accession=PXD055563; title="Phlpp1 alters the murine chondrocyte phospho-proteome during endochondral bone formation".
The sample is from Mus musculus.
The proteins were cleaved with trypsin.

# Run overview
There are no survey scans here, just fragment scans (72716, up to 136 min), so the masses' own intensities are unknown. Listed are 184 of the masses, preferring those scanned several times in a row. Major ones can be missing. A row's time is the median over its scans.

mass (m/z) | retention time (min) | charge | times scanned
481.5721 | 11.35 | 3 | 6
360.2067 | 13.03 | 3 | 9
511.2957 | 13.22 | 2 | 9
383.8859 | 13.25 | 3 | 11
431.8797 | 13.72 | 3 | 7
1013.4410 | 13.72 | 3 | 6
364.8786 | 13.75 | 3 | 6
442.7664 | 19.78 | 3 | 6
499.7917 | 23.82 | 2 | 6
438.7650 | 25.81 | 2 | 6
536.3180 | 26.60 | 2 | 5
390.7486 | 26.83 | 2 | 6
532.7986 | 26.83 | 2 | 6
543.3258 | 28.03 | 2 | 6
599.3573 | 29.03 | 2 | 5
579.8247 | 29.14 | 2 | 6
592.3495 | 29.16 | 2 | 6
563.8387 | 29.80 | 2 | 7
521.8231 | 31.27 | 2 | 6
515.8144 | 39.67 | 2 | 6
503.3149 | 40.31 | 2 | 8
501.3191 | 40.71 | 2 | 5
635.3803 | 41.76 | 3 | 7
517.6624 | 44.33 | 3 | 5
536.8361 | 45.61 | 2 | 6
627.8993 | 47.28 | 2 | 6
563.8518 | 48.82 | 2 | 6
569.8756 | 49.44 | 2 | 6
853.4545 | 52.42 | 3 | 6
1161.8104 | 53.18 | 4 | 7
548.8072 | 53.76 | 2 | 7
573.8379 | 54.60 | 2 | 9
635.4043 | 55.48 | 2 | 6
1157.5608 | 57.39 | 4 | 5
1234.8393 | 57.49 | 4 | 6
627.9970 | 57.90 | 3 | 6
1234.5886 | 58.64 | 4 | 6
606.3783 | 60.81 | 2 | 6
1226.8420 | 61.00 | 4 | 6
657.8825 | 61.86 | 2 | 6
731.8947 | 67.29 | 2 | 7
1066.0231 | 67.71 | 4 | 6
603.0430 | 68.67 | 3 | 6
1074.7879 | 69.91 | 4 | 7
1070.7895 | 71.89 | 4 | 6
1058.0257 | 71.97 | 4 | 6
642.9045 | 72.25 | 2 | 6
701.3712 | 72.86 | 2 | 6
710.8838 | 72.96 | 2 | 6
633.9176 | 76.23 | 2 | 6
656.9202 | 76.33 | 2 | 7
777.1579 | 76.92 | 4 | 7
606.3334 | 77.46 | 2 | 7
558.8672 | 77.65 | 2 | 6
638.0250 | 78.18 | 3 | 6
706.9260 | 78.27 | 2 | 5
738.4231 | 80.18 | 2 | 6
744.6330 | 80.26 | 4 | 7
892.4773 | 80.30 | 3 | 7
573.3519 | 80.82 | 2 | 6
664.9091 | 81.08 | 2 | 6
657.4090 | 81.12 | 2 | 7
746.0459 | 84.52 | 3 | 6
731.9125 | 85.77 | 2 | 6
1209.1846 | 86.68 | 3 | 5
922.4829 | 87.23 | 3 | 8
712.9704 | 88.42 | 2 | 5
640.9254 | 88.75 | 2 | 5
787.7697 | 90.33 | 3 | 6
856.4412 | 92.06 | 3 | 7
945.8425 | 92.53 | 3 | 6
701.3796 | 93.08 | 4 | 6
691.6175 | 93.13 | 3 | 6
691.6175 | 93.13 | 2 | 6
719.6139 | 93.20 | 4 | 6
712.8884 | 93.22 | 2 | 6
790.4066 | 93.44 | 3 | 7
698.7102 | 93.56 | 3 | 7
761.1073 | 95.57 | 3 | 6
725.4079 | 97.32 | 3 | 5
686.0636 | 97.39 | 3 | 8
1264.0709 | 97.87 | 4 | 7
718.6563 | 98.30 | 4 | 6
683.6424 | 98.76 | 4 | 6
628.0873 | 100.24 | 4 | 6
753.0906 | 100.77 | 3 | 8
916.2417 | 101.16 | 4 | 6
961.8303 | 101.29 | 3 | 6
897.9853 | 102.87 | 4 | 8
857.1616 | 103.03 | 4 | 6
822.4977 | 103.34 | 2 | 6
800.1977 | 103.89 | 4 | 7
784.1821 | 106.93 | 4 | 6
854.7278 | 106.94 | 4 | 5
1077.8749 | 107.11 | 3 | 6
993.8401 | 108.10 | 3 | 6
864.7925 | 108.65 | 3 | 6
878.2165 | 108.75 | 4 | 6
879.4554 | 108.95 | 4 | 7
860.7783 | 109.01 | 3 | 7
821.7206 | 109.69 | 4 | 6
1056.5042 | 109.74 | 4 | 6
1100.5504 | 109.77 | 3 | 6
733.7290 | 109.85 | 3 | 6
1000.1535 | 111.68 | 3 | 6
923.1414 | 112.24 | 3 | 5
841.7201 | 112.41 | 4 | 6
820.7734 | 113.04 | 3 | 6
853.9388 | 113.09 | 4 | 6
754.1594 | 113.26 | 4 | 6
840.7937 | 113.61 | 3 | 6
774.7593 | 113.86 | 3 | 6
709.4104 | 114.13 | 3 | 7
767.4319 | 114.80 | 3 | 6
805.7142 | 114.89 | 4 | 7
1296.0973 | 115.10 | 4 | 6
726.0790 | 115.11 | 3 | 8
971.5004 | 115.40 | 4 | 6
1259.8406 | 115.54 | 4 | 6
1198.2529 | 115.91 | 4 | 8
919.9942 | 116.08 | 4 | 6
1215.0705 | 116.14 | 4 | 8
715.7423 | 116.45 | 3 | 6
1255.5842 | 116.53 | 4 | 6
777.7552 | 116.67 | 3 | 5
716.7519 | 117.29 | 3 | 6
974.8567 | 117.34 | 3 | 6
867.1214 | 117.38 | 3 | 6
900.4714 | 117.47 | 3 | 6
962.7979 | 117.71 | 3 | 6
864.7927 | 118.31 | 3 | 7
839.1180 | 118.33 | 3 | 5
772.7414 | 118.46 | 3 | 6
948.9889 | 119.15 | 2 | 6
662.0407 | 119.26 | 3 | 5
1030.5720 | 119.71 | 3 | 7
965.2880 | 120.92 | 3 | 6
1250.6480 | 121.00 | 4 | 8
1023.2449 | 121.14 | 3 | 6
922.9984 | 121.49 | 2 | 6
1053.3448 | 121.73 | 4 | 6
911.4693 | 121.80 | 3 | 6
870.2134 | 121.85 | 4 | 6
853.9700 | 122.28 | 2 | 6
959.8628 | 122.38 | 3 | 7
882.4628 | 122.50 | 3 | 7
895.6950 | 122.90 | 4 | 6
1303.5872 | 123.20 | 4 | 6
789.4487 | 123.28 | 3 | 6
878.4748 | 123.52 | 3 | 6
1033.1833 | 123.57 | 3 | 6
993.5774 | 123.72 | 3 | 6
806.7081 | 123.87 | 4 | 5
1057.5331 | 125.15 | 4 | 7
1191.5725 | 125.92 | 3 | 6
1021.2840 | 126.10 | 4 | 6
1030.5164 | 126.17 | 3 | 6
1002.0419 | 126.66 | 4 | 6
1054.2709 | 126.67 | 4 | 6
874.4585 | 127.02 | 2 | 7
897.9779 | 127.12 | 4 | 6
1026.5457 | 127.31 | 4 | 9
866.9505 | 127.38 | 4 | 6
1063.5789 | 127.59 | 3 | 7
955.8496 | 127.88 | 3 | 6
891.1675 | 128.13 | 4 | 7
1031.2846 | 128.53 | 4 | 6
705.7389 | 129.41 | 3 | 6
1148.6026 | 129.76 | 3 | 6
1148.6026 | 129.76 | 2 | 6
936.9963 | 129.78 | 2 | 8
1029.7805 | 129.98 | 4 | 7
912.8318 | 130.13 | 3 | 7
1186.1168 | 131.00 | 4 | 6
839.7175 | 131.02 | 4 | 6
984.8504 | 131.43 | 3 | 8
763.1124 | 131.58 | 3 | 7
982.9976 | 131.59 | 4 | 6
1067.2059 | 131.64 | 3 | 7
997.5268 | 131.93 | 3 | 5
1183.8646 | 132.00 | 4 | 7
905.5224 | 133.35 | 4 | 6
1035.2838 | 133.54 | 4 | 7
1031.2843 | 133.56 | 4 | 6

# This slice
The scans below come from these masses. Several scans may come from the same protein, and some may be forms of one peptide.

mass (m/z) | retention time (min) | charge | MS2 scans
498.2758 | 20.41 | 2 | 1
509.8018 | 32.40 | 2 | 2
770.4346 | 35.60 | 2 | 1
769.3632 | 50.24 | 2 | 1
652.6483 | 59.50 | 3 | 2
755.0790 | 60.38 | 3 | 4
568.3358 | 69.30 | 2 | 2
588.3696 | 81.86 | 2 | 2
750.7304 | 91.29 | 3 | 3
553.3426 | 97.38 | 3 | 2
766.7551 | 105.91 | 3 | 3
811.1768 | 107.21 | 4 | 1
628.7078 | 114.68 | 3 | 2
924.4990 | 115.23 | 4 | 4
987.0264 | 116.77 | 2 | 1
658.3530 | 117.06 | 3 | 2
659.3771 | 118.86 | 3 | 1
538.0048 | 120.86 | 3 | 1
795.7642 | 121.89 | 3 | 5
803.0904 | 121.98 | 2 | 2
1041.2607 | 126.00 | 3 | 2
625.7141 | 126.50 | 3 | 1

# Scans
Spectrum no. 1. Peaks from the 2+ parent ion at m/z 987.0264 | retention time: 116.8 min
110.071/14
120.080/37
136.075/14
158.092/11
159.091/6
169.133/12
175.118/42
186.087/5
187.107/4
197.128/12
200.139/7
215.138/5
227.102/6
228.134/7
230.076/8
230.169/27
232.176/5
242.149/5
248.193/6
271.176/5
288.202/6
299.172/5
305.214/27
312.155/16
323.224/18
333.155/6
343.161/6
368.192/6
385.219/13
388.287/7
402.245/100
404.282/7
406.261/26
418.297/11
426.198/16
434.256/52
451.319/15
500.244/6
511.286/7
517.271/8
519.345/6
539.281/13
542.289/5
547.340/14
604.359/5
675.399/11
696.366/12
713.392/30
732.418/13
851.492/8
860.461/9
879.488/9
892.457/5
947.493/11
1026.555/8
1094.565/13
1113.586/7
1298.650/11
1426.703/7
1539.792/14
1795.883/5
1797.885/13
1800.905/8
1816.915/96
Assignments:
175.12 → y(1)
288.20 → y(2)
402.25 → y(3)
517.27 → y(4)
713.39 → y(6)
860.46 → y(7)
947.49 → y(8)
1094.57 → y(9)
1298.65 → y(11)
1426.70 → y(12)
1539.79 → y(13)
434.26 → b(1)
547.34 → b(2)
675.40 → b(3)
732.42 → b(4)
879.49 → b(5)
1026.56 → b(6)
1113.59 → b(7)
158.09 → y(1)-17
271.18 → y(2)-17
385.22 → y(3)-17
500.24 → y(4)-17
696.37 → y(6)-17
406.26 → a(1)
519.35 → a(2)
851.49 → a(5)
169.13 → internal PV-28
186.09 → internal QG
197.13 → internal PV
200.14 → internal NL-28
228.13 → internal NL
230.08 → internal DN
242.15 → internal IQ
299.17 → internal IQG
312.16 → internal PVD
333.16 → internal QGF
343.16 → internal DNL
426.20 → internal PVDN
539.28 → internal PVDNL
120.08 → F immonium
305.21 → intact tag
Rank 1: (+304.21)-EIQGFFSFPVDNLR, 0.99
Source protein: Phosphoribosyl pyrophosphate synthetase-associated protein 1 (Prpsap1, B1AT82)

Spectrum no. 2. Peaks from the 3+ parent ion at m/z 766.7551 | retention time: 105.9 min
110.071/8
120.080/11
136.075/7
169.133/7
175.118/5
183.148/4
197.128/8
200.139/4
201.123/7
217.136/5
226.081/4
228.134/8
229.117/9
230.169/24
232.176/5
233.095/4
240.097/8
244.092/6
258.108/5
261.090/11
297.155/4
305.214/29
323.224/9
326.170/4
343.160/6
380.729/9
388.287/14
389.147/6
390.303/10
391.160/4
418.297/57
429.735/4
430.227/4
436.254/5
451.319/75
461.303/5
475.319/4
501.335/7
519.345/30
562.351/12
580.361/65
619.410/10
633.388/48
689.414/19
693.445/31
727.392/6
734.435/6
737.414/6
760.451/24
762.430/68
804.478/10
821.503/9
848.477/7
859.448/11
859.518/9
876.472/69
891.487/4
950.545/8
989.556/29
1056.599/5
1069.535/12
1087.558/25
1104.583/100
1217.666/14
Assignments:
451.32 → y(1)
580.36 → y(2)
693.45 → y(3)
821.50 → y(4)
950.55 → y(5)
418.30 → b(1)
519.35 → b(2)
633.39 → b(3)
762.43 → b(4)
876.47 → b(5)
989.56 → b(6)
1104.58 → b(7)
1217.67 → b(8)
562.35 → y(2)-18
804.48 → y(4)-17
501.34 → b(2)-18
859.45 → b(5)-17
1087.56 → b(7)-17
390.30 → a(1)
734.44 → a(4)
848.48 → a(5)
200.14 → internal NL-28
201.12 → internal LD-28
226.08 → internal NE-18
228.13 → internal NL
229.12 → internal LD
233.10 → internal ME-28
240.10 → internal EQ-18
244.09 → internal NE
258.11 → internal EQ
261.09 → internal ME
343.16 → internal NLD
389.15 → internal MEQ
305.21 → intact tag
Rank 1: (+304.21)-LTNENLDLMEQLEK(+304.21), 0.99
Source protein: a variant or close relative of Unconventional myosin-Va (Myo5a, Q99104)

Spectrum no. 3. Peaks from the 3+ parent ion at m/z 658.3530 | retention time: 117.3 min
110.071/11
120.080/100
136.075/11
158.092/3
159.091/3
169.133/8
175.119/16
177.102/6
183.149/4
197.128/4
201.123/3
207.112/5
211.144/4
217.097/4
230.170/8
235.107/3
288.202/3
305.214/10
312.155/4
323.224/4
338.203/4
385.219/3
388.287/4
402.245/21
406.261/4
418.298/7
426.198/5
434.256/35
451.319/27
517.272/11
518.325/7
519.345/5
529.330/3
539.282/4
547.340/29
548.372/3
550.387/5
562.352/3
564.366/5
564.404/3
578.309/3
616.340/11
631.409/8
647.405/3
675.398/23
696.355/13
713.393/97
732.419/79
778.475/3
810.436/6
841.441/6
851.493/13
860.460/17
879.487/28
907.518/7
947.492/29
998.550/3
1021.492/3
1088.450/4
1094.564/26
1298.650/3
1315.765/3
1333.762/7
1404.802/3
Same neutral mass as scan 1, in a different charge state. Recurring here: scan 1's y(2), y(3), y(4), y(6), y(7), y(8), y(9) and y(11).
Assignments:
175.12 → y(1)
288.20 → y(2)
402.25 → y(3)
517.27 → y(4)
616.34 → y(5)
713.39 → y(6)
860.46 → y(7)
947.49 → y(8)
1094.56 → y(9)
1298.65 → y(11)
434.26 → b(1)
547.34 → b(2)
675.40 → b(3)
732.42 → b(4)
879.49 → b(5)
158.09 → y(1)-17
385.22 → y(3)-17
529.33 → b(2)-18
406.26 → a(1)
519.35 → a(2)
647.41 → a(3)
851.49 → a(5)
169.13 → internal PV-28
197.13 → internal PV
207.11 → internal FS-28
217.10 → internal FS-18
235.11 → internal FS
312.16 → internal PVD
426.20 → internal PVDN
539.28 → internal PVDNL
120.08 → F immonium
305.21 → intact tag
Rank 1: (+304.21)-EIQGFFSFPVDNLR, 0.99
Source protein: Phosphoribosyl pyrophosphate synthetase-associated protein 1 (Prpsap1, B1AT82)

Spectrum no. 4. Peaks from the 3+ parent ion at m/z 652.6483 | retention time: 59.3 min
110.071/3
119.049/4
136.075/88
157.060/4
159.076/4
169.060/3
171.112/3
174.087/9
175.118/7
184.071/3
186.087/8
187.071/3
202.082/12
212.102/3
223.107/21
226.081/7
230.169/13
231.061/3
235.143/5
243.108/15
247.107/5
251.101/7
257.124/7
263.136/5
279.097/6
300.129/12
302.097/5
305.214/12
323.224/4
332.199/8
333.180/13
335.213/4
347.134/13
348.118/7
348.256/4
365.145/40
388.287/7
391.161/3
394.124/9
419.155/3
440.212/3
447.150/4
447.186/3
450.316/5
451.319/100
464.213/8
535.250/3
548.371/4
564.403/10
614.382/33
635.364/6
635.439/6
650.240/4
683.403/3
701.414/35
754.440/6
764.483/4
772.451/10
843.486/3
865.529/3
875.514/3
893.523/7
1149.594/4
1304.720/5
Assignments:
451.32 → y(1)
614.38 → y(2)
701.41 → y(3)
772.45 → y(4)
843.49 → y(5)
202.08 → b(2)
365.15 → b(3)
464.21 → b(4)
535.25 → b(5)
683.40 → y(3)-18
754.44 → y(4)-18
184.07 → b(2)-18
347.13 → b(3)-18
348.12 → b(3)-17
447.19 → b(4)-17
174.09 → a(2)
159.08 → internal AS
171.11 → internal VA
186.09 → internal GQ
187.07 → internal DA
223.11 → internal SY-28
231.06 → internal DD
235.14 → internal YV-28
251.10 → internal SY
257.12 → internal AGQ
263.14 → internal YV
279.10 → internal YD
302.10 → internal DDA
394.12 → internal YDD
136.08 → Y immonium
305.21 → intact tag
Rank 1: NSYVAGQYDDAASYK(+304.21), 0.99
Source protein: Glucose-6-phosphate 1-dehydrogenase X (G6pdx, Q00612)

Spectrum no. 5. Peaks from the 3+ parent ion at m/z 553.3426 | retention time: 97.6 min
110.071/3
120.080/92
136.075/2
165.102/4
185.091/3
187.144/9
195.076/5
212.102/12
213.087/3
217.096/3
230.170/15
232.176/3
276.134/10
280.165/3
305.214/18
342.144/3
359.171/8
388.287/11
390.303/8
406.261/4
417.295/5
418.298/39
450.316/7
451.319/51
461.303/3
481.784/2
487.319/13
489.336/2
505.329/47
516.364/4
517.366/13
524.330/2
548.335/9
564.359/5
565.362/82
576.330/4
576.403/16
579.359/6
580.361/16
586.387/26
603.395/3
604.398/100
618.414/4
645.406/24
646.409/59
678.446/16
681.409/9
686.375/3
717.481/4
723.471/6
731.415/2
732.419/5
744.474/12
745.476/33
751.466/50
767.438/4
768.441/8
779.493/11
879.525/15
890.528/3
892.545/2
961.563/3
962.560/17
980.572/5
Assignments:
451.32 → y(1)
565.36 → y(2)
678.45 → y(3)
779.49 → y(4)
418.30 → b(1)
505.33 → b(2)
604.40 → b(3)
751.47 → b(4)
879.53 → b(5)
980.57 → b(6)
548.34 → y(2)-17
890.53 → y(5)-17
487.32 → b(2)-18
586.39 → b(3)-18
962.56 → b(6)-18
390.30 → a(1)
576.40 → a(3)
723.47 → a(4)
276.13 → internal FQ
120.08 → F immonium
305.21 → intact tag
Rank 1: (+304.21)-LSVFQTINK(+304.21), 0.99
Source protein: Monocarboxylate transporter 1 (Slc16a1, P53986)
Likely co-fragmented peptide: (+304.21)-LVEVFSTEK(+304.21) (3+), giving b(2) 517.37, y(2) 580.36, b(3) 646.41, y(3) 681.41, b(4) 745.48, y(4) 768.44, b(5) 892.55

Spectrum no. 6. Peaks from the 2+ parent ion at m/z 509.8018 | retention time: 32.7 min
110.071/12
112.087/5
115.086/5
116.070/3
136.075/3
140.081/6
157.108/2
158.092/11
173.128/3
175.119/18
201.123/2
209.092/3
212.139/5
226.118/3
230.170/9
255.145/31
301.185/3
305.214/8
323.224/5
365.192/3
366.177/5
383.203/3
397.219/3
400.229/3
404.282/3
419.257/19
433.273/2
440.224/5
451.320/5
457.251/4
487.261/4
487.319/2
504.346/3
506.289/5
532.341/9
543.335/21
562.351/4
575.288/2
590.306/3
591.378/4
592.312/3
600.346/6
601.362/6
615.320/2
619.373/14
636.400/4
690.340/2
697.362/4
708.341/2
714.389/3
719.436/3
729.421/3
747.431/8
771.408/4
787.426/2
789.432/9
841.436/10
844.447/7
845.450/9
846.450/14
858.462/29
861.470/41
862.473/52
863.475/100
Assignments:
175.12 → y(1)
457.25 → y(5)
615.32 → y(7)
404.28 → b(1)
562.35 → b(3)
157.11 → y(1)-18
158.09 → y(1)-17
440.22 → y(5)-17
112.09 → R-17 immonium
305.21 → intact tag
Rank 1: (+304.21)-VSAPAGGR, 0.45; alternatively other, 0.55
Source protein: Semaphorin-4B (Sema4b, Q62179), if the peptide is right

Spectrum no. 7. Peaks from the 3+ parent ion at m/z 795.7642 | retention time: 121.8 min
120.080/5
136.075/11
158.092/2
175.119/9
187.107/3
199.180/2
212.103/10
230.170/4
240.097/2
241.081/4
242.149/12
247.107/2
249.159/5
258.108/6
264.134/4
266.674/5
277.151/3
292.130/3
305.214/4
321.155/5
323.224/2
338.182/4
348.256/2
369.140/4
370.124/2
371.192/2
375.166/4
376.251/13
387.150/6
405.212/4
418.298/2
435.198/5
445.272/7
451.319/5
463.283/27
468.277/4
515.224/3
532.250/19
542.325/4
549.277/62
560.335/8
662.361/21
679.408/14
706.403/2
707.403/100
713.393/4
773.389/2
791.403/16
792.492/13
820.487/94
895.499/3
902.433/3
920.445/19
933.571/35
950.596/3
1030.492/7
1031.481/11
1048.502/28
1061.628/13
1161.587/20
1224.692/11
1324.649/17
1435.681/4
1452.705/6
Assignments:
175.12 → y(1)
338.18 → y(2)
549.28 → y(4)
662.36 → y(5)
791.40 → y(6)
920.45 → y(7)
1048.50 → y(8)
1161.59 → y(9)
1324.65 → y(10)
1452.71 → y(11)
376.25 → b(1)
463.28 → b(2)
560.34 → b(3)
707.40 → b(4)
820.49 → b(5)
933.57 → b(6)
1061.63 → b(7)
1224.69 → b(8)
158.09 → y(1)-17
321.16 → y(2)-17
435.20 → y(3)-17
532.25 → y(4)-17
773.39 → y(6)-18
902.43 → y(7)-18
1030.49 → y(8)-18
1031.48 → y(8)-17
1435.68 → y(11)-17
445.27 → b(2)-18
542.33 → b(3)-18
348.26 → a(1)
679.41 → a(4)
792.49 → a(5)
212.10 → internal PN
240.10 → internal QE-18
242.15 → internal LQ
258.11 → internal QE
264.13 → internal QY-28
292.13 → internal QY
369.14 → internal QEE-18
371.19 → internal IQE
375.17 → internal PNY
387.15 → internal QEE
405.21 → internal LQY
120.08 → F immonium
136.08 → Y immonium
305.21 → intact tag
Rank 1: (+304.21)-ASPFLLQYIQEEIPNYR, 0.99
Source protein: Phosphoribosyl pyrophosphate synthetase-associated protein 1 (Prpsap1, B1AT82)

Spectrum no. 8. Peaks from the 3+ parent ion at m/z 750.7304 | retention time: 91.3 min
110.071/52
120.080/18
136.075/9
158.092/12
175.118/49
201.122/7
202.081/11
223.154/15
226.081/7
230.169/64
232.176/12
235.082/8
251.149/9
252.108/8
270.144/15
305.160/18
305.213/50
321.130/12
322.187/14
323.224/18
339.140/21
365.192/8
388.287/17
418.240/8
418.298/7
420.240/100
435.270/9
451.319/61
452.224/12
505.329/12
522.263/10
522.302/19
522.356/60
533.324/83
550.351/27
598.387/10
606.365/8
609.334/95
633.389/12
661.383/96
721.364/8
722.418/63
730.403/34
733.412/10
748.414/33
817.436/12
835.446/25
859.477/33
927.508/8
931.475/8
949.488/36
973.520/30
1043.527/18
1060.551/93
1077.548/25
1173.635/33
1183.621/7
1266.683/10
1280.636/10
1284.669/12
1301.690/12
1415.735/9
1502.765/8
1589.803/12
Assignments:
175.12 → y(1)
322.19 → y(2)
435.27 → y(3)
522.30 → y(4)
609.33 → y(5)
722.42 → y(6)
859.48 → y(7)
973.52 → y(8)
1060.55 → y(9)
1173.64 → y(10)
1301.69 → y(11)
1415.74 → y(12)
1502.77 → y(13)
1589.80 → y(14)
420.24 → b(1)
533.32 → b(2)
661.38 → b(3)
748.41 → b(4)
835.45 → b(5)
949.49 → b(6)
1077.55 → b(7)
158.09 → y(1)-17
305.16 → y(2)-17
418.24 → y(3)-17
1043.53 → y(9)-17
522.26 → y(9)-17(2+)
1284.67 → y(11)-17
730.40 → b(4)-18
817.44 → b(5)-18
931.48 → b(6)-18
505.33 → a(2)
633.39 → a(3)
201.12 → internal LS
202.08 → internal SN
223.15 → internal HI-28
251.15 → internal HI
252.11 → internal NH
321.13 → internal SNH-18
339.14 → internal SNH
365.19 → internal NHI
452.22 → internal LSNH
110.07 → H immonium
120.08 → F immonium
305.21 → intact tag
Rank 1: (+304.21)-DLQSSNQLSNHISSLFR, 0.99
Source protein: Glucose-6-phosphate 1-dehydrogenase X (G6pdx, Q00612) (or a close relative)

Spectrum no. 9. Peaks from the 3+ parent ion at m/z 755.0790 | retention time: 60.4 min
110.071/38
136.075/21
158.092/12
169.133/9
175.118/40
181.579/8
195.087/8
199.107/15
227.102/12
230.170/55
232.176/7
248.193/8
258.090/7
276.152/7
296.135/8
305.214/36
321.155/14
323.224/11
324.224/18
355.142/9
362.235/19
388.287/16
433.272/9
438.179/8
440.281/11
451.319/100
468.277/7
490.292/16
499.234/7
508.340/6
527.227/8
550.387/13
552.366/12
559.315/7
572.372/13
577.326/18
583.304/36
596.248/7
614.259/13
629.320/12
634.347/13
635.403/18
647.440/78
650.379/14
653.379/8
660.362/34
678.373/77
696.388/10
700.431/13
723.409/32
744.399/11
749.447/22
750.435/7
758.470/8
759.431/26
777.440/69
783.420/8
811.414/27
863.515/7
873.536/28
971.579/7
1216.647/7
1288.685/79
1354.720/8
Assignments:
451.32 → y(1)
550.39 → y(2)
647.44 → y(3)
324.22 → y(3)(2+)
873.54 → y(5)
362.24 → b(1)
490.29 → b(2)
577.33 → b(3)
678.37 → b(4)
777.44 → b(5)
758.47 → y(4)-18
559.32 → b(3)-18
660.36 → b(4)-18
759.43 → b(5)-18
650.38 → a(4)
749.45 → a(5)
355.14 → internal PPC(+57.02)
527.23 → internal PPC(+57.02)TA
614.26 → internal PPC(+57.02)TAS
305.21 → intact tag
Rank 1: (+304.21)-GQSTVPPC(+57.02)TASPEPVK(+304.21), 0.99
Source protein: Microtubule-associated protein 4 (Map4, P27546)

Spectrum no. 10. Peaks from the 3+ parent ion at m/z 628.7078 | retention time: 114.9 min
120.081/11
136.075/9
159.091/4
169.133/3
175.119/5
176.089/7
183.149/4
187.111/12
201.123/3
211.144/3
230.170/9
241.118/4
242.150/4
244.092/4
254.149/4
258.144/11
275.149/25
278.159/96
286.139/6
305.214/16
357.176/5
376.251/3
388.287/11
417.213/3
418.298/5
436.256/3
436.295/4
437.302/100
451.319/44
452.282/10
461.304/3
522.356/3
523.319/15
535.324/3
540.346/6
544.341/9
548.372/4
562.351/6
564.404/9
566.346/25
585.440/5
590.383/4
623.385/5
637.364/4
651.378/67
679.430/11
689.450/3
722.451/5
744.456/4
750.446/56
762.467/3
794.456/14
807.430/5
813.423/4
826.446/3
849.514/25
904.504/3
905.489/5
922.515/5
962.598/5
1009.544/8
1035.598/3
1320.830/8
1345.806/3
Assignments:
451.32 → y(1)
566.35 → y(2)
679.43 → y(3)
794.46 → y(4)
922.52 → y(5)
1035.60 → y(6)
452.28 → b(1)
523.32 → b(2)
651.38 → b(3)
750.45 → b(4)
849.51 → b(5)
962.60 → b(6)
904.50 → y(5)-18
905.49 → y(5)-17
623.39 → a(3)
722.45 → a(4)
357.18 → internal LQD
120.08 → F immonium
305.21 → intact tag
Rank 1: (+304.21)-FAQVVLQDLDK(+304.21), 0.99
Source protein: Heat shock 70 kDa protein 14 (Hspa14, Q99M31)

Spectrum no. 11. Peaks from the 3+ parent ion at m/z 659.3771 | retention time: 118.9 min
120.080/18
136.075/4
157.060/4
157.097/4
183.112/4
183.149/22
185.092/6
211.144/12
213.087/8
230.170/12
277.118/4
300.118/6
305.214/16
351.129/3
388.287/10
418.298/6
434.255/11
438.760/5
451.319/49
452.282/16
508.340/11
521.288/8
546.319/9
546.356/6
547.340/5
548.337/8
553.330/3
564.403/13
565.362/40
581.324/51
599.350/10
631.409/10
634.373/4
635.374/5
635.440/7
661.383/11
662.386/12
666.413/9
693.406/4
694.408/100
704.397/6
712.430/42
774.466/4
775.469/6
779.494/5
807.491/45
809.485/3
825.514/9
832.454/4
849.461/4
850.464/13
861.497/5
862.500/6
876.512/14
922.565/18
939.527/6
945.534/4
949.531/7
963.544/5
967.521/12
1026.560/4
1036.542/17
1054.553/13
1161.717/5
Assignments:
451.32 → y(1)
565.36 → y(2)
712.43 → y(3)
825.51 → y(4)
922.57 → y(5)
452.28 → b(1)
581.32 → b(2)
694.41 → b(3)
807.49 → b(4)
967.52 → b(5)
1054.55 → b(6)
548.34 → y(2)-17
1036.54 → b(6)-18
553.33 → a(2)
666.41 → a(3)
779.49 → a(4)
939.53 → a(5)
1026.56 → a(6)
157.10 → internal SP-28
183.15 → internal PL-28
185.09 → internal SP
211.14 → internal PL
120.08 → F immonium
305.21 → intact tag
Rank 1: (+304.21)-FELLC(+57.02)SPLFNK(+304.21), 0.99
Source protein: Heat shock 70 kDa protein 14 (Hspa14, Q99M31)

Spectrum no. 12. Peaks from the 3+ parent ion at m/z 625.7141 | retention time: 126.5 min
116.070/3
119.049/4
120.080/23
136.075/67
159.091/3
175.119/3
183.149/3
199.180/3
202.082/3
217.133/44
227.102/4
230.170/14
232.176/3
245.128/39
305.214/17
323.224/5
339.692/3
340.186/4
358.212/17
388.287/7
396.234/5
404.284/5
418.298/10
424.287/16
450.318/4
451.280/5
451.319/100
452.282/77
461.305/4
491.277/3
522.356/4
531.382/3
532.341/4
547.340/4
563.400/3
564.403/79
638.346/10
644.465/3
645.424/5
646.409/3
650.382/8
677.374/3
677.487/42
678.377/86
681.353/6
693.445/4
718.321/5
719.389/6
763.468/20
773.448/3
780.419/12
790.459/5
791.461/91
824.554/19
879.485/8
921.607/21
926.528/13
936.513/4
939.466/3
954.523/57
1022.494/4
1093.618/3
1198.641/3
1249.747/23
Assignments:
451.32 → y(1)
564.40 → y(2)
677.49 → y(3)
824.55 → y(4)
921.61 → y(5)
461.31 → y(5)(2+)
452.28 → b(1)
678.38 → b(3)
791.46 → b(4)
954.52 → b(5)
1198.64 → b(7)
773.45 → b(4)-18
936.51 → b(5)-18
424.29 → a(1)
650.38 → a(3)
763.47 → a(4)
926.53 → a(5)
217.13 → internal PF-28
227.10 → internal PE
245.13 → internal PF
340.19 → internal PEL
358.21 → internal PFL
120.08 → F immonium
136.08 → Y immonium
305.21 → intact tag
Rank 1: (+304.21)-FPELYPFLLK(+304.21), 0.99
Source protein: tRNA (32-2'-O)-methyltransferase regulator THADA (Thada, A8C756)

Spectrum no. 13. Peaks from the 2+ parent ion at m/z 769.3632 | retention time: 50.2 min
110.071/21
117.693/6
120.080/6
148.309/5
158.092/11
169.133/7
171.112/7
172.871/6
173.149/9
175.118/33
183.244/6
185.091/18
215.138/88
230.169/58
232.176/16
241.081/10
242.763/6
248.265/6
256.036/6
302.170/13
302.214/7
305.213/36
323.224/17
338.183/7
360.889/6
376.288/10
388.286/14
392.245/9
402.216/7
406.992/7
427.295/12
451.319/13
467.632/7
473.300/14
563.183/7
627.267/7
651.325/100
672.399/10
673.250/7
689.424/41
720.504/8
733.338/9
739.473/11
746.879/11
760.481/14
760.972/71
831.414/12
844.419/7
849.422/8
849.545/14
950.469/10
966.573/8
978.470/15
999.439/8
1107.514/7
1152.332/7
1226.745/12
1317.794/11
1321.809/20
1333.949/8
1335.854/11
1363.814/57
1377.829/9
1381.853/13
Assignments:
215.14 → y(2)
302.17 → y(3)
392.25 → b(1)
651.33 → b(4)
849.42 → b(6)
978.47 → b(7)
1107.51 → b(8)
831.41 → b(6)-18
950.47 → a(7)
305.21 → intact tag
Rank 1: (+304.21)-SSGDPTEEESPV, 0.99
Source protein: Monocarboxylate transporter 1 (Slc16a1, P53986)

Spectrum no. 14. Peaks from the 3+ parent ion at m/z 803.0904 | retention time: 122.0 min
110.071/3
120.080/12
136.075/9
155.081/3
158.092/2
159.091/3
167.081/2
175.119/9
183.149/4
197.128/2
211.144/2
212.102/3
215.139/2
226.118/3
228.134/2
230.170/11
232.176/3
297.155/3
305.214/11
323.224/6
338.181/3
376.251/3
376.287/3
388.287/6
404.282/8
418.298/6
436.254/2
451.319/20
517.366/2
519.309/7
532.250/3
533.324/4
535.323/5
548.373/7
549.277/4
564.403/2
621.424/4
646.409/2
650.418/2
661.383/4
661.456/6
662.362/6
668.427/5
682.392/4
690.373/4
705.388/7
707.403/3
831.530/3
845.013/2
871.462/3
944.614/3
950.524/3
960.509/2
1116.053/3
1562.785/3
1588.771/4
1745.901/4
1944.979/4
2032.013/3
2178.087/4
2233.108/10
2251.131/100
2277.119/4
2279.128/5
Assignments:
175.12 → y(1)
338.18 → y(2)
549.28 → y(4)
662.36 → y(5)
1944.98 → y(15)
2032.01 → y(16)
376.25 → b(1)
707.40 → b(4)
1745.90 → b(12)
158.09 → y(1)-17
532.25 → y(4)-17
120.08 → F immonium
136.08 → Y immonium
305.21 → intact tag
Rank 1: (+304.21)-ASPFLLQYIQEEIPNYR with a sodium ion in place of a proton (+21.982 Da) (unlocalised), 0.40; alternatively other, 0.60
Source protein: Phosphoribosyl pyrophosphate synthetase-associated protein 1 (Prpsap1, B1AT82), if the peptide is right

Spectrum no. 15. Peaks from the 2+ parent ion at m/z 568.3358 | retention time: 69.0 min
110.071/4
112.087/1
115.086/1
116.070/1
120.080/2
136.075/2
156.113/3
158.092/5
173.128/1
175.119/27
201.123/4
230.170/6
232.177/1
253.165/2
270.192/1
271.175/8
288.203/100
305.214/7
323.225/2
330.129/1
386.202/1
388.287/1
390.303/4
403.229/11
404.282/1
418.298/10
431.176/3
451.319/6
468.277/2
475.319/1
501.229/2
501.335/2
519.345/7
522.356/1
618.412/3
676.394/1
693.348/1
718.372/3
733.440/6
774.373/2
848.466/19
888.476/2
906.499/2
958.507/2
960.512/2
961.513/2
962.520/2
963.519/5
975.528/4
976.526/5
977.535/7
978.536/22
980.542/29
Assignments:
175.12 → y(1)
288.20 → y(2)
403.23 → y(3)
718.37 → y(6)
418.30 → b(1)
519.35 → b(2)
618.41 → b(3)
733.44 → b(4)
848.47 → b(5)
158.09 → y(1)-17
270.19 → y(2)-18
271.18 → y(2)-17
386.20 → y(3)-17
501.23 → y(4)-17
501.34 → b(2)-18
390.30 → a(1)
173.13 → internal TV-28
201.12 → internal TV
330.13 → internal VDD
431.18 → internal TVDD
112.09 → R-17 immonium
305.21 → intact tag
Rank 1: (+304.21)-LTVDDIR, 0.99
Source protein: Glucose-6-phosphate 1-dehydrogenase X (G6pdx, Q00612)

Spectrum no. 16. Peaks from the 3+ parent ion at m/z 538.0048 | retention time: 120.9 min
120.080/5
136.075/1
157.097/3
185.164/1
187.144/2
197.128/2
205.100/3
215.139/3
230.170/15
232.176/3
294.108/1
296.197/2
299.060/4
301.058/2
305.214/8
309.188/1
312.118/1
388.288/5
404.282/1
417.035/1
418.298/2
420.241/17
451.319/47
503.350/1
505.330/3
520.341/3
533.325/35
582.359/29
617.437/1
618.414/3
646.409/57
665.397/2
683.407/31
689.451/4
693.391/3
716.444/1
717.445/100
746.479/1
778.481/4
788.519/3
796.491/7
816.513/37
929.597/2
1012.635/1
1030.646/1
Assignments:
451.32 → y(1)
582.36 → y(2)
683.41 → y(3)
796.49 → y(4)
420.24 → b(1)
533.33 → b(2)
646.41 → b(3)
717.45 → b(4)
816.51 → b(5)
929.60 → b(6)
1030.65 → b(7)
665.40 → y(3)-18
778.48 → y(4)-18
1012.64 → b(7)-18
505.33 → a(2)
618.41 → a(3)
689.45 → a(4)
788.52 → a(5)
187.14 → internal LT-28
197.13 → internal LT-18
215.14 → internal LT
305.21 → intact tag
Rank 1: (+304.21)-DILAVLTMK(+304.21), 0.99
Source protein: Heat shock 70 kDa protein 14 (Hspa14, Q99M31)

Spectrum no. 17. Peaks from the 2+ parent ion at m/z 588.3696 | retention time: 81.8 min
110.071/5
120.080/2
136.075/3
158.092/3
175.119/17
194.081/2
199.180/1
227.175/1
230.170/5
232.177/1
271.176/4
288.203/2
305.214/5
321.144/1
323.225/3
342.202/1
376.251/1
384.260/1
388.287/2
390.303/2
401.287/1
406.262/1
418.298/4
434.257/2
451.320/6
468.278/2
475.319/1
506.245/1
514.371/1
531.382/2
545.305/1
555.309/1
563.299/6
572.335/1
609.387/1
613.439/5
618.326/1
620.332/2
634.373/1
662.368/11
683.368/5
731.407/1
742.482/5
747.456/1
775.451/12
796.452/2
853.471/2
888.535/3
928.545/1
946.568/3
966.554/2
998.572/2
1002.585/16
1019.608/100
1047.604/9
Assignments:
175.12 → y(1)
288.20 → y(2)
401.29 → y(3)
514.37 → y(4)
613.44 → y(5)
742.48 → y(6)
434.26 → b(1)
563.30 → b(2)
662.37 → b(3)
775.45 → b(4)
888.54 → b(5)
158.09 → y(1)-17
271.18 → y(2)-17
384.26 → y(3)-17
406.26 → a(1)
634.37 → a(3)
747.46 → a(4)
342.20 → internal EVL
305.21 → intact tag
Rank 1: (+304.21)-EEVLILR, 0.99
Source protein: Unconventional myosin-Va (Myo5a, Q99104) (or a close relative)

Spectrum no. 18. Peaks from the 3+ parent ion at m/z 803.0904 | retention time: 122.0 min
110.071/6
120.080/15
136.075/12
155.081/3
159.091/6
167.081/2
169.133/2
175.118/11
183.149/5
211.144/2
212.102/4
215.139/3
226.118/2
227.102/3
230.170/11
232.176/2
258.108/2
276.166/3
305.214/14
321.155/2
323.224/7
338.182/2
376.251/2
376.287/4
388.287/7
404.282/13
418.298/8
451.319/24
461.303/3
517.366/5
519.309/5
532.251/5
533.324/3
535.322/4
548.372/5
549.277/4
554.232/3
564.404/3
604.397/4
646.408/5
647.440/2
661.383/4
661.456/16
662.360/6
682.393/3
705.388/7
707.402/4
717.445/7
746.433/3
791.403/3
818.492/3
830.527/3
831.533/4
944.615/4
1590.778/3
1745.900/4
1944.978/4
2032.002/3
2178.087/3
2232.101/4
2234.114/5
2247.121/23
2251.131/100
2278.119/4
Relative to scan 7, this peptide measures about 21.98 Da heavier. Shared peaks include scan 7's b(1), b(4), y(1), y(2), y(4), y(5) and y(6).
Assignments:
175.12 → y(1)
338.18 → y(2)
549.28 → y(4)
662.36 → y(5)
791.40 → y(6)
1944.98 → y(15)
2032.00 → y(16)
376.25 → b(1)
707.40 → b(4)
1745.90 → b(12)
321.16 → y(2)-17
532.25 → y(4)-17
120.08 → F immonium
136.08 → Y immonium
305.21 → intact tag
Rank 1: (+304.21)-ASPFLLQYIQEEIPNYR and a sodium ion in place of a proton (+21.982 Da), position not fixed by the fragments, 0.75; alternatively other, 0.25
Source protein: Phosphoribosyl pyrophosphate synthetase-associated protein 1 (Prpsap1, B1AT82), if the peptide is right

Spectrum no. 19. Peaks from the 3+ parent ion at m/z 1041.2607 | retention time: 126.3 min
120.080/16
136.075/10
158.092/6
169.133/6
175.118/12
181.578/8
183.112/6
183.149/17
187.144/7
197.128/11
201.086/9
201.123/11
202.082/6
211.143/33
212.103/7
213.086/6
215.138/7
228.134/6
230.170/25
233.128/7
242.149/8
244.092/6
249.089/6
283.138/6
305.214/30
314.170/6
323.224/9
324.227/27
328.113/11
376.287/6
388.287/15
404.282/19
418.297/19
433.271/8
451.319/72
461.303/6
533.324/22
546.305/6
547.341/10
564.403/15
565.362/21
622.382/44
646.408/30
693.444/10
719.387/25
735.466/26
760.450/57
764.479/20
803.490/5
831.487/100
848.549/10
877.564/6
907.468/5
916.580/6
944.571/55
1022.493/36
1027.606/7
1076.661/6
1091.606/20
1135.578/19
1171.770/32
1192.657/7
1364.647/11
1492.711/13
Assignments:
451.32 → y(1)
565.36 → y(2)
622.38 → y(3)
735.47 → y(4)
848.55 → y(5)
1171.77 → y(8)
404.28 → b(1)
533.32 → b(2)
646.41 → b(3)
760.45 → b(4)
831.49 → b(5)
944.57 → b(6)
1091.61 → b(7)
1192.66 → b(8)
1027.61 → b(7)-64
376.29 → a(1)
803.49 → a(5)
916.58 → a(6)
169.13 → internal VP-28
183.11 → internal IS-18
183.15 → internal PI-28
187.14 → internal TI-28
197.13 → internal VP
201.12 → internal IS
202.08 → internal SN
211.14 → internal PI
215.14 → internal TI
228.13 → internal LN
249.09 → internal M(+15.99)T
324.23 → internal PIL
305.21 → intact tag
Rank 1: (+304.21)-VELNALM(+15.99)TDETISNVPILILGNK(+304.21), 0.99
Source protein: Small COPII coat GTPase SAR1A (Sar1a, P36536)

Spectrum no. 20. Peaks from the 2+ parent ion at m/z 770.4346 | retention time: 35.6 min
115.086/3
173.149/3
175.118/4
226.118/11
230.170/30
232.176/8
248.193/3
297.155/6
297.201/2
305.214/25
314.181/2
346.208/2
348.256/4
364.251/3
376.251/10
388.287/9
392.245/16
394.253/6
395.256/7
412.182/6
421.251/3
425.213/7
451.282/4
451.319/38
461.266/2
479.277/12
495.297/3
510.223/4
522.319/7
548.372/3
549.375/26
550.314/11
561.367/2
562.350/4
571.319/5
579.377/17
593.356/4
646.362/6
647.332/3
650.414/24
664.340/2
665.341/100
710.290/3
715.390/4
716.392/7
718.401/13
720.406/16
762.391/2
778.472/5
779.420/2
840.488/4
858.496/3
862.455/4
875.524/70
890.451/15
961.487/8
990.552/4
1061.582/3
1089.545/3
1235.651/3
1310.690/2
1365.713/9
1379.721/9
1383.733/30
Assignments:
451.32 → y(1)
579.38 → y(2)
650.41 → y(3)
778.47 → y(4)
875.52 → y(5)
990.55 → y(6)
1061.58 → y(7)
392.25 → b(1)
479.28 → b(2)
550.31 → b(3)
665.34 → b(4)
762.39 → b(5)
890.45 → b(6)
961.49 → b(7)
1089.55 → b(8)
561.37 → y(2)-18
562.35 → y(2)-17
858.50 → y(5)-17
461.27 → b(2)-18
647.33 → b(4)-18
364.25 → a(1)
451.28 → a(2)
522.32 → a(3)
862.46 → a(6)
226.12 → internal PQ
297.16 → internal PQA
412.18 → internal ADPQ
425.21 → internal PQAQ
305.21 → intact tag
Rank 1: (+304.21)-SSADPQAQK(+304.21), 0.99
Source protein: Heat shock 70 kDa protein 14 (Hspa14, Q99M31)

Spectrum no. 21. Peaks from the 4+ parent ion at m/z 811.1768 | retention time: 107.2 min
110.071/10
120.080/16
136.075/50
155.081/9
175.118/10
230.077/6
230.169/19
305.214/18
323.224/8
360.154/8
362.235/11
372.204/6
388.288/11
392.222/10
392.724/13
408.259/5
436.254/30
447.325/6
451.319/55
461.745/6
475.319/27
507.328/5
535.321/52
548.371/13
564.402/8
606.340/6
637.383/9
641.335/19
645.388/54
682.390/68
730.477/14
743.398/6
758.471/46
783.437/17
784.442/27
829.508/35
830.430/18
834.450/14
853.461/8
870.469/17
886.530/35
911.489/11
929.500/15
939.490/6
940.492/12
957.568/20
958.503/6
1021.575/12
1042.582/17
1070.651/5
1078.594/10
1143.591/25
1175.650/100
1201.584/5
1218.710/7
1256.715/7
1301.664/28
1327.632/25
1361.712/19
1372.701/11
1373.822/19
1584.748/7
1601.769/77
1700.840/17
Assignments:
451.32 → y(1)
637.38 → y(3)
1143.59 → y(7)
606.34 → b(3)
743.40 → b(4)
372.20 → b(4)(2+)
830.43 → b(5)
929.50 → b(6)
1042.58 → b(7)
1301.66 → b(10)
1372.70 → b(11)
1601.77 → b(13)
1700.84 → b(14)
911.49 → b(6)-18
1584.75 → b(13)-17
360.15 → internal PFD
110.07 → H immonium
120.08 → F immonium
305.21 → intact tag
Rank 1: (+304.21)-ETAHSVLGSDANDVVVTVPFDFGEK(+304.21), 0.99
Source protein: Heat shock 70 kDa protein 14 (Hspa14, Q99M31)

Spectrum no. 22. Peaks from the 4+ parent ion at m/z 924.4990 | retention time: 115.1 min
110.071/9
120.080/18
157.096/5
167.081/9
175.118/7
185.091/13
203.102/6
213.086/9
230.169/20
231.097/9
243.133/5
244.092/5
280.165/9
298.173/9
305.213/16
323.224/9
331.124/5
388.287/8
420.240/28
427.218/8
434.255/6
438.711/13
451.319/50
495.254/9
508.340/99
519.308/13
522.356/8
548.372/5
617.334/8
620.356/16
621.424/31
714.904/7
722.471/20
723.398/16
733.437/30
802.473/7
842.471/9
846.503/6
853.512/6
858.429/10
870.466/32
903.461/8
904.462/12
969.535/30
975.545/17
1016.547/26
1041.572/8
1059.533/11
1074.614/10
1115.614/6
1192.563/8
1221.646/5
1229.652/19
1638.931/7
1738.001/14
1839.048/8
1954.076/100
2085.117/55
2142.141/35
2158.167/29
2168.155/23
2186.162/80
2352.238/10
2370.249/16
Assignments:
451.32 → y(1)
508.34 → y(2)
621.42 → y(3)
722.47 → y(4)
853.51 → y(5)
420.24 → b(1)
519.31 → b(2)
620.36 → b(3)
733.44 → b(4)
714.90 → b(10)(2+)
1638.93 → b(12)
1738.00 → b(13)
1839.05 → b(14)
1954.08 → b(15)
2085.12 → b(16)
2186.16 → b(17)
2370.25 → b(19)
2168.16 → b(17)-18
2352.24 → b(19)-18
2158.17 → a(17)
157.10 → internal PS-28
167.08 → internal PS-18
185.09 → internal PS
203.10 → internal ET-28
213.09 → internal ET-18
231.10 → internal ET
243.13 → internal LE
280.17 → internal PSL-18
298.17 → internal PSL
427.22 → internal PSLE
305.21 → intact tag
Rank 1: (+304.21)-DVTLPLEAERPLVTDMTPSLETEMTLGK(+304.21), 0.99
Source protein: Microtubule-associated protein 4 (Map4, P27546)

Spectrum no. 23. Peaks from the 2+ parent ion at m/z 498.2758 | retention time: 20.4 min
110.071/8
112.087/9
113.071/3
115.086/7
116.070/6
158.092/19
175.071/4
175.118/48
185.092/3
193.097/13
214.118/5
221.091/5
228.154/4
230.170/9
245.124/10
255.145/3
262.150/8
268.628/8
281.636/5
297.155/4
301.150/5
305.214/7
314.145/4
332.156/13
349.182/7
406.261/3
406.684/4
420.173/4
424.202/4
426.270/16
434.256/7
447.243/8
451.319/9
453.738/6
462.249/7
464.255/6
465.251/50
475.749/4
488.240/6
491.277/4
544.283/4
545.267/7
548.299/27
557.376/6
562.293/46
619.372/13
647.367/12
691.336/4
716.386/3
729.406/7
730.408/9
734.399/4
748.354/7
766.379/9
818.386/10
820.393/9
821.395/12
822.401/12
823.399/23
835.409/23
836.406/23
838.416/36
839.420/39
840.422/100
Assignments:
175.12 → y(1)
262.15 → y(2)
349.18 → y(3)
562.29 → y(6)
434.26 → b(1)
491.28 → b(2)
548.30 → b(3)
647.37 → b(4)
734.40 → b(5)
158.09 → y(1)-17
245.12 → y(2)-17
332.16 → y(3)-17
544.28 → y(6)-18
545.27 → y(6)-17
716.39 → b(5)-18
406.26 → a(1)
619.37 → a(4)
214.12 → internal GGV
301.15 → internal GGVS
112.09 → R-17 immonium
305.21 → intact tag
Rank 1: (+304.21)-EGGVSSR, 0.90
Source protein: Menin (Men1, O88559)

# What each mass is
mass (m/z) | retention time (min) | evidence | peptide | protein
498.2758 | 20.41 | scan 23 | (+304.21)-EGGVSSR | Men1
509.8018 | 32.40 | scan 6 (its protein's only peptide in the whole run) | (+304.21)-VSAPAGGR (only a guess) | Sema4b, if the peptide is right (rests on one peptide)
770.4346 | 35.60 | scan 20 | (+304.21)-SSADPQAQK(+304.21) | Hspa14
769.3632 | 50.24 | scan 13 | (+304.21)-SSGDPTEEESPV | Slc16a1
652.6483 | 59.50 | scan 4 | NSYVAGQYDDAASYK(+304.21) | G6pdx
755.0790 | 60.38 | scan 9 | (+304.21)-GQSTVPPC(+57.02)TASPEPVK(+304.21) | Map4
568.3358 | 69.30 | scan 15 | (+304.21)-LTVDDIR | G6pdx
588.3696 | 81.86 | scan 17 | (+304.21)-EEVLILR | Myo5a (or a close relative)
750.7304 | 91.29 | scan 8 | (+304.21)-DLQSSNQLSNHISSLFR | G6pdx (or a close relative)
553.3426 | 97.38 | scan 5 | (+304.21)-LSVFQTINK(+304.21) | Slc16a1
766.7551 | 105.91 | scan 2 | (+304.21)-LTNENLDLMEQLEK(+304.21) | a variant or close relative of Myo5a
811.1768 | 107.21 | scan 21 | (+304.21)-ETAHSVLGSDANDVVVTVPFDFGEK(+304.21) | Hspa14
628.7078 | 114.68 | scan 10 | (+304.21)-FAQVVLQDLDK(+304.21) | Hspa14
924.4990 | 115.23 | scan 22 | (+304.21)-DVTLPLEAERPLVTDMTPSLETEMTLGK(+304.21) | Map4
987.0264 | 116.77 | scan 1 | (+304.21)-EIQGFFSFPVDNLR | Prpsap1
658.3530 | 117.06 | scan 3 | (+304.21)-EIQGFFSFPVDNLR | Prpsap1
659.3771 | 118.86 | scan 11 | (+304.21)-FELLC(+57.02)SPLFNK(+304.21) | Hspa14
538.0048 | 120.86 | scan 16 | (+304.21)-DILAVLTMK(+304.21) | Hspa14
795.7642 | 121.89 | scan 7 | (+304.21)-ASPFLLQYIQEEIPNYR | Prpsap1
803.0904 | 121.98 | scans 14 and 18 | (+304.21)-ASPFLLQYIQEEIPNYR and a sodium ion in place of a proton (+21.982 Da), position not fixed by the fragments (uncertain) | Prpsap1, if the peptide is right
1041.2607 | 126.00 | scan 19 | (+304.21)-VELNALM(+15.99)TDETISNVPILILGNK(+304.21) | Sar1a
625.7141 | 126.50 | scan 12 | (+304.21)-FPELYPFLLK(+304.21) | Thada

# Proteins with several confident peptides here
- Scans 1, 3 and 7: 2 peptides of Phosphoribosyl pyrophosphate synthetase-associated protein 1 (Prpsap1, B1AT82). These scans cover residues 168-198 of its 385 residues. Scans 14 and 18 may belong here too.
- Scans 2 and 17: 2 peptides of Unconventional myosin-Va (Myo5a, Q99104) or of its close relatives.
- Scans 4, 8 and 15: 3 peptides of Glucose-6-phosphate 1-dehydrogenase X (G6pdx, Q00612). These scans cover residues 75-81, 105-119 and 176-192 of its 515 residues. 1 of the peptides could also come from a close relative.
- Scans 5 and 13: 2 peptides of Monocarboxylate transporter 1 (Slc16a1, P53986). These scans cover residues 236-244 and 482-493 of its 493 residues.
- Scans 9 and 22: 2 peptides of Microtubule-associated protein 4 (Map4, P27546). These scans cover residues 431-458 and 588-603 of its 1125 residues.
- Scans 10, 11, 16, 20 and 21: 5 peptides of Heat shock 70 kDa protein 14 (Hspa14, Q99M31). These scans cover residues 74-82, 126-150, 300-310, 458-468 and 475-483 of its 509 residues.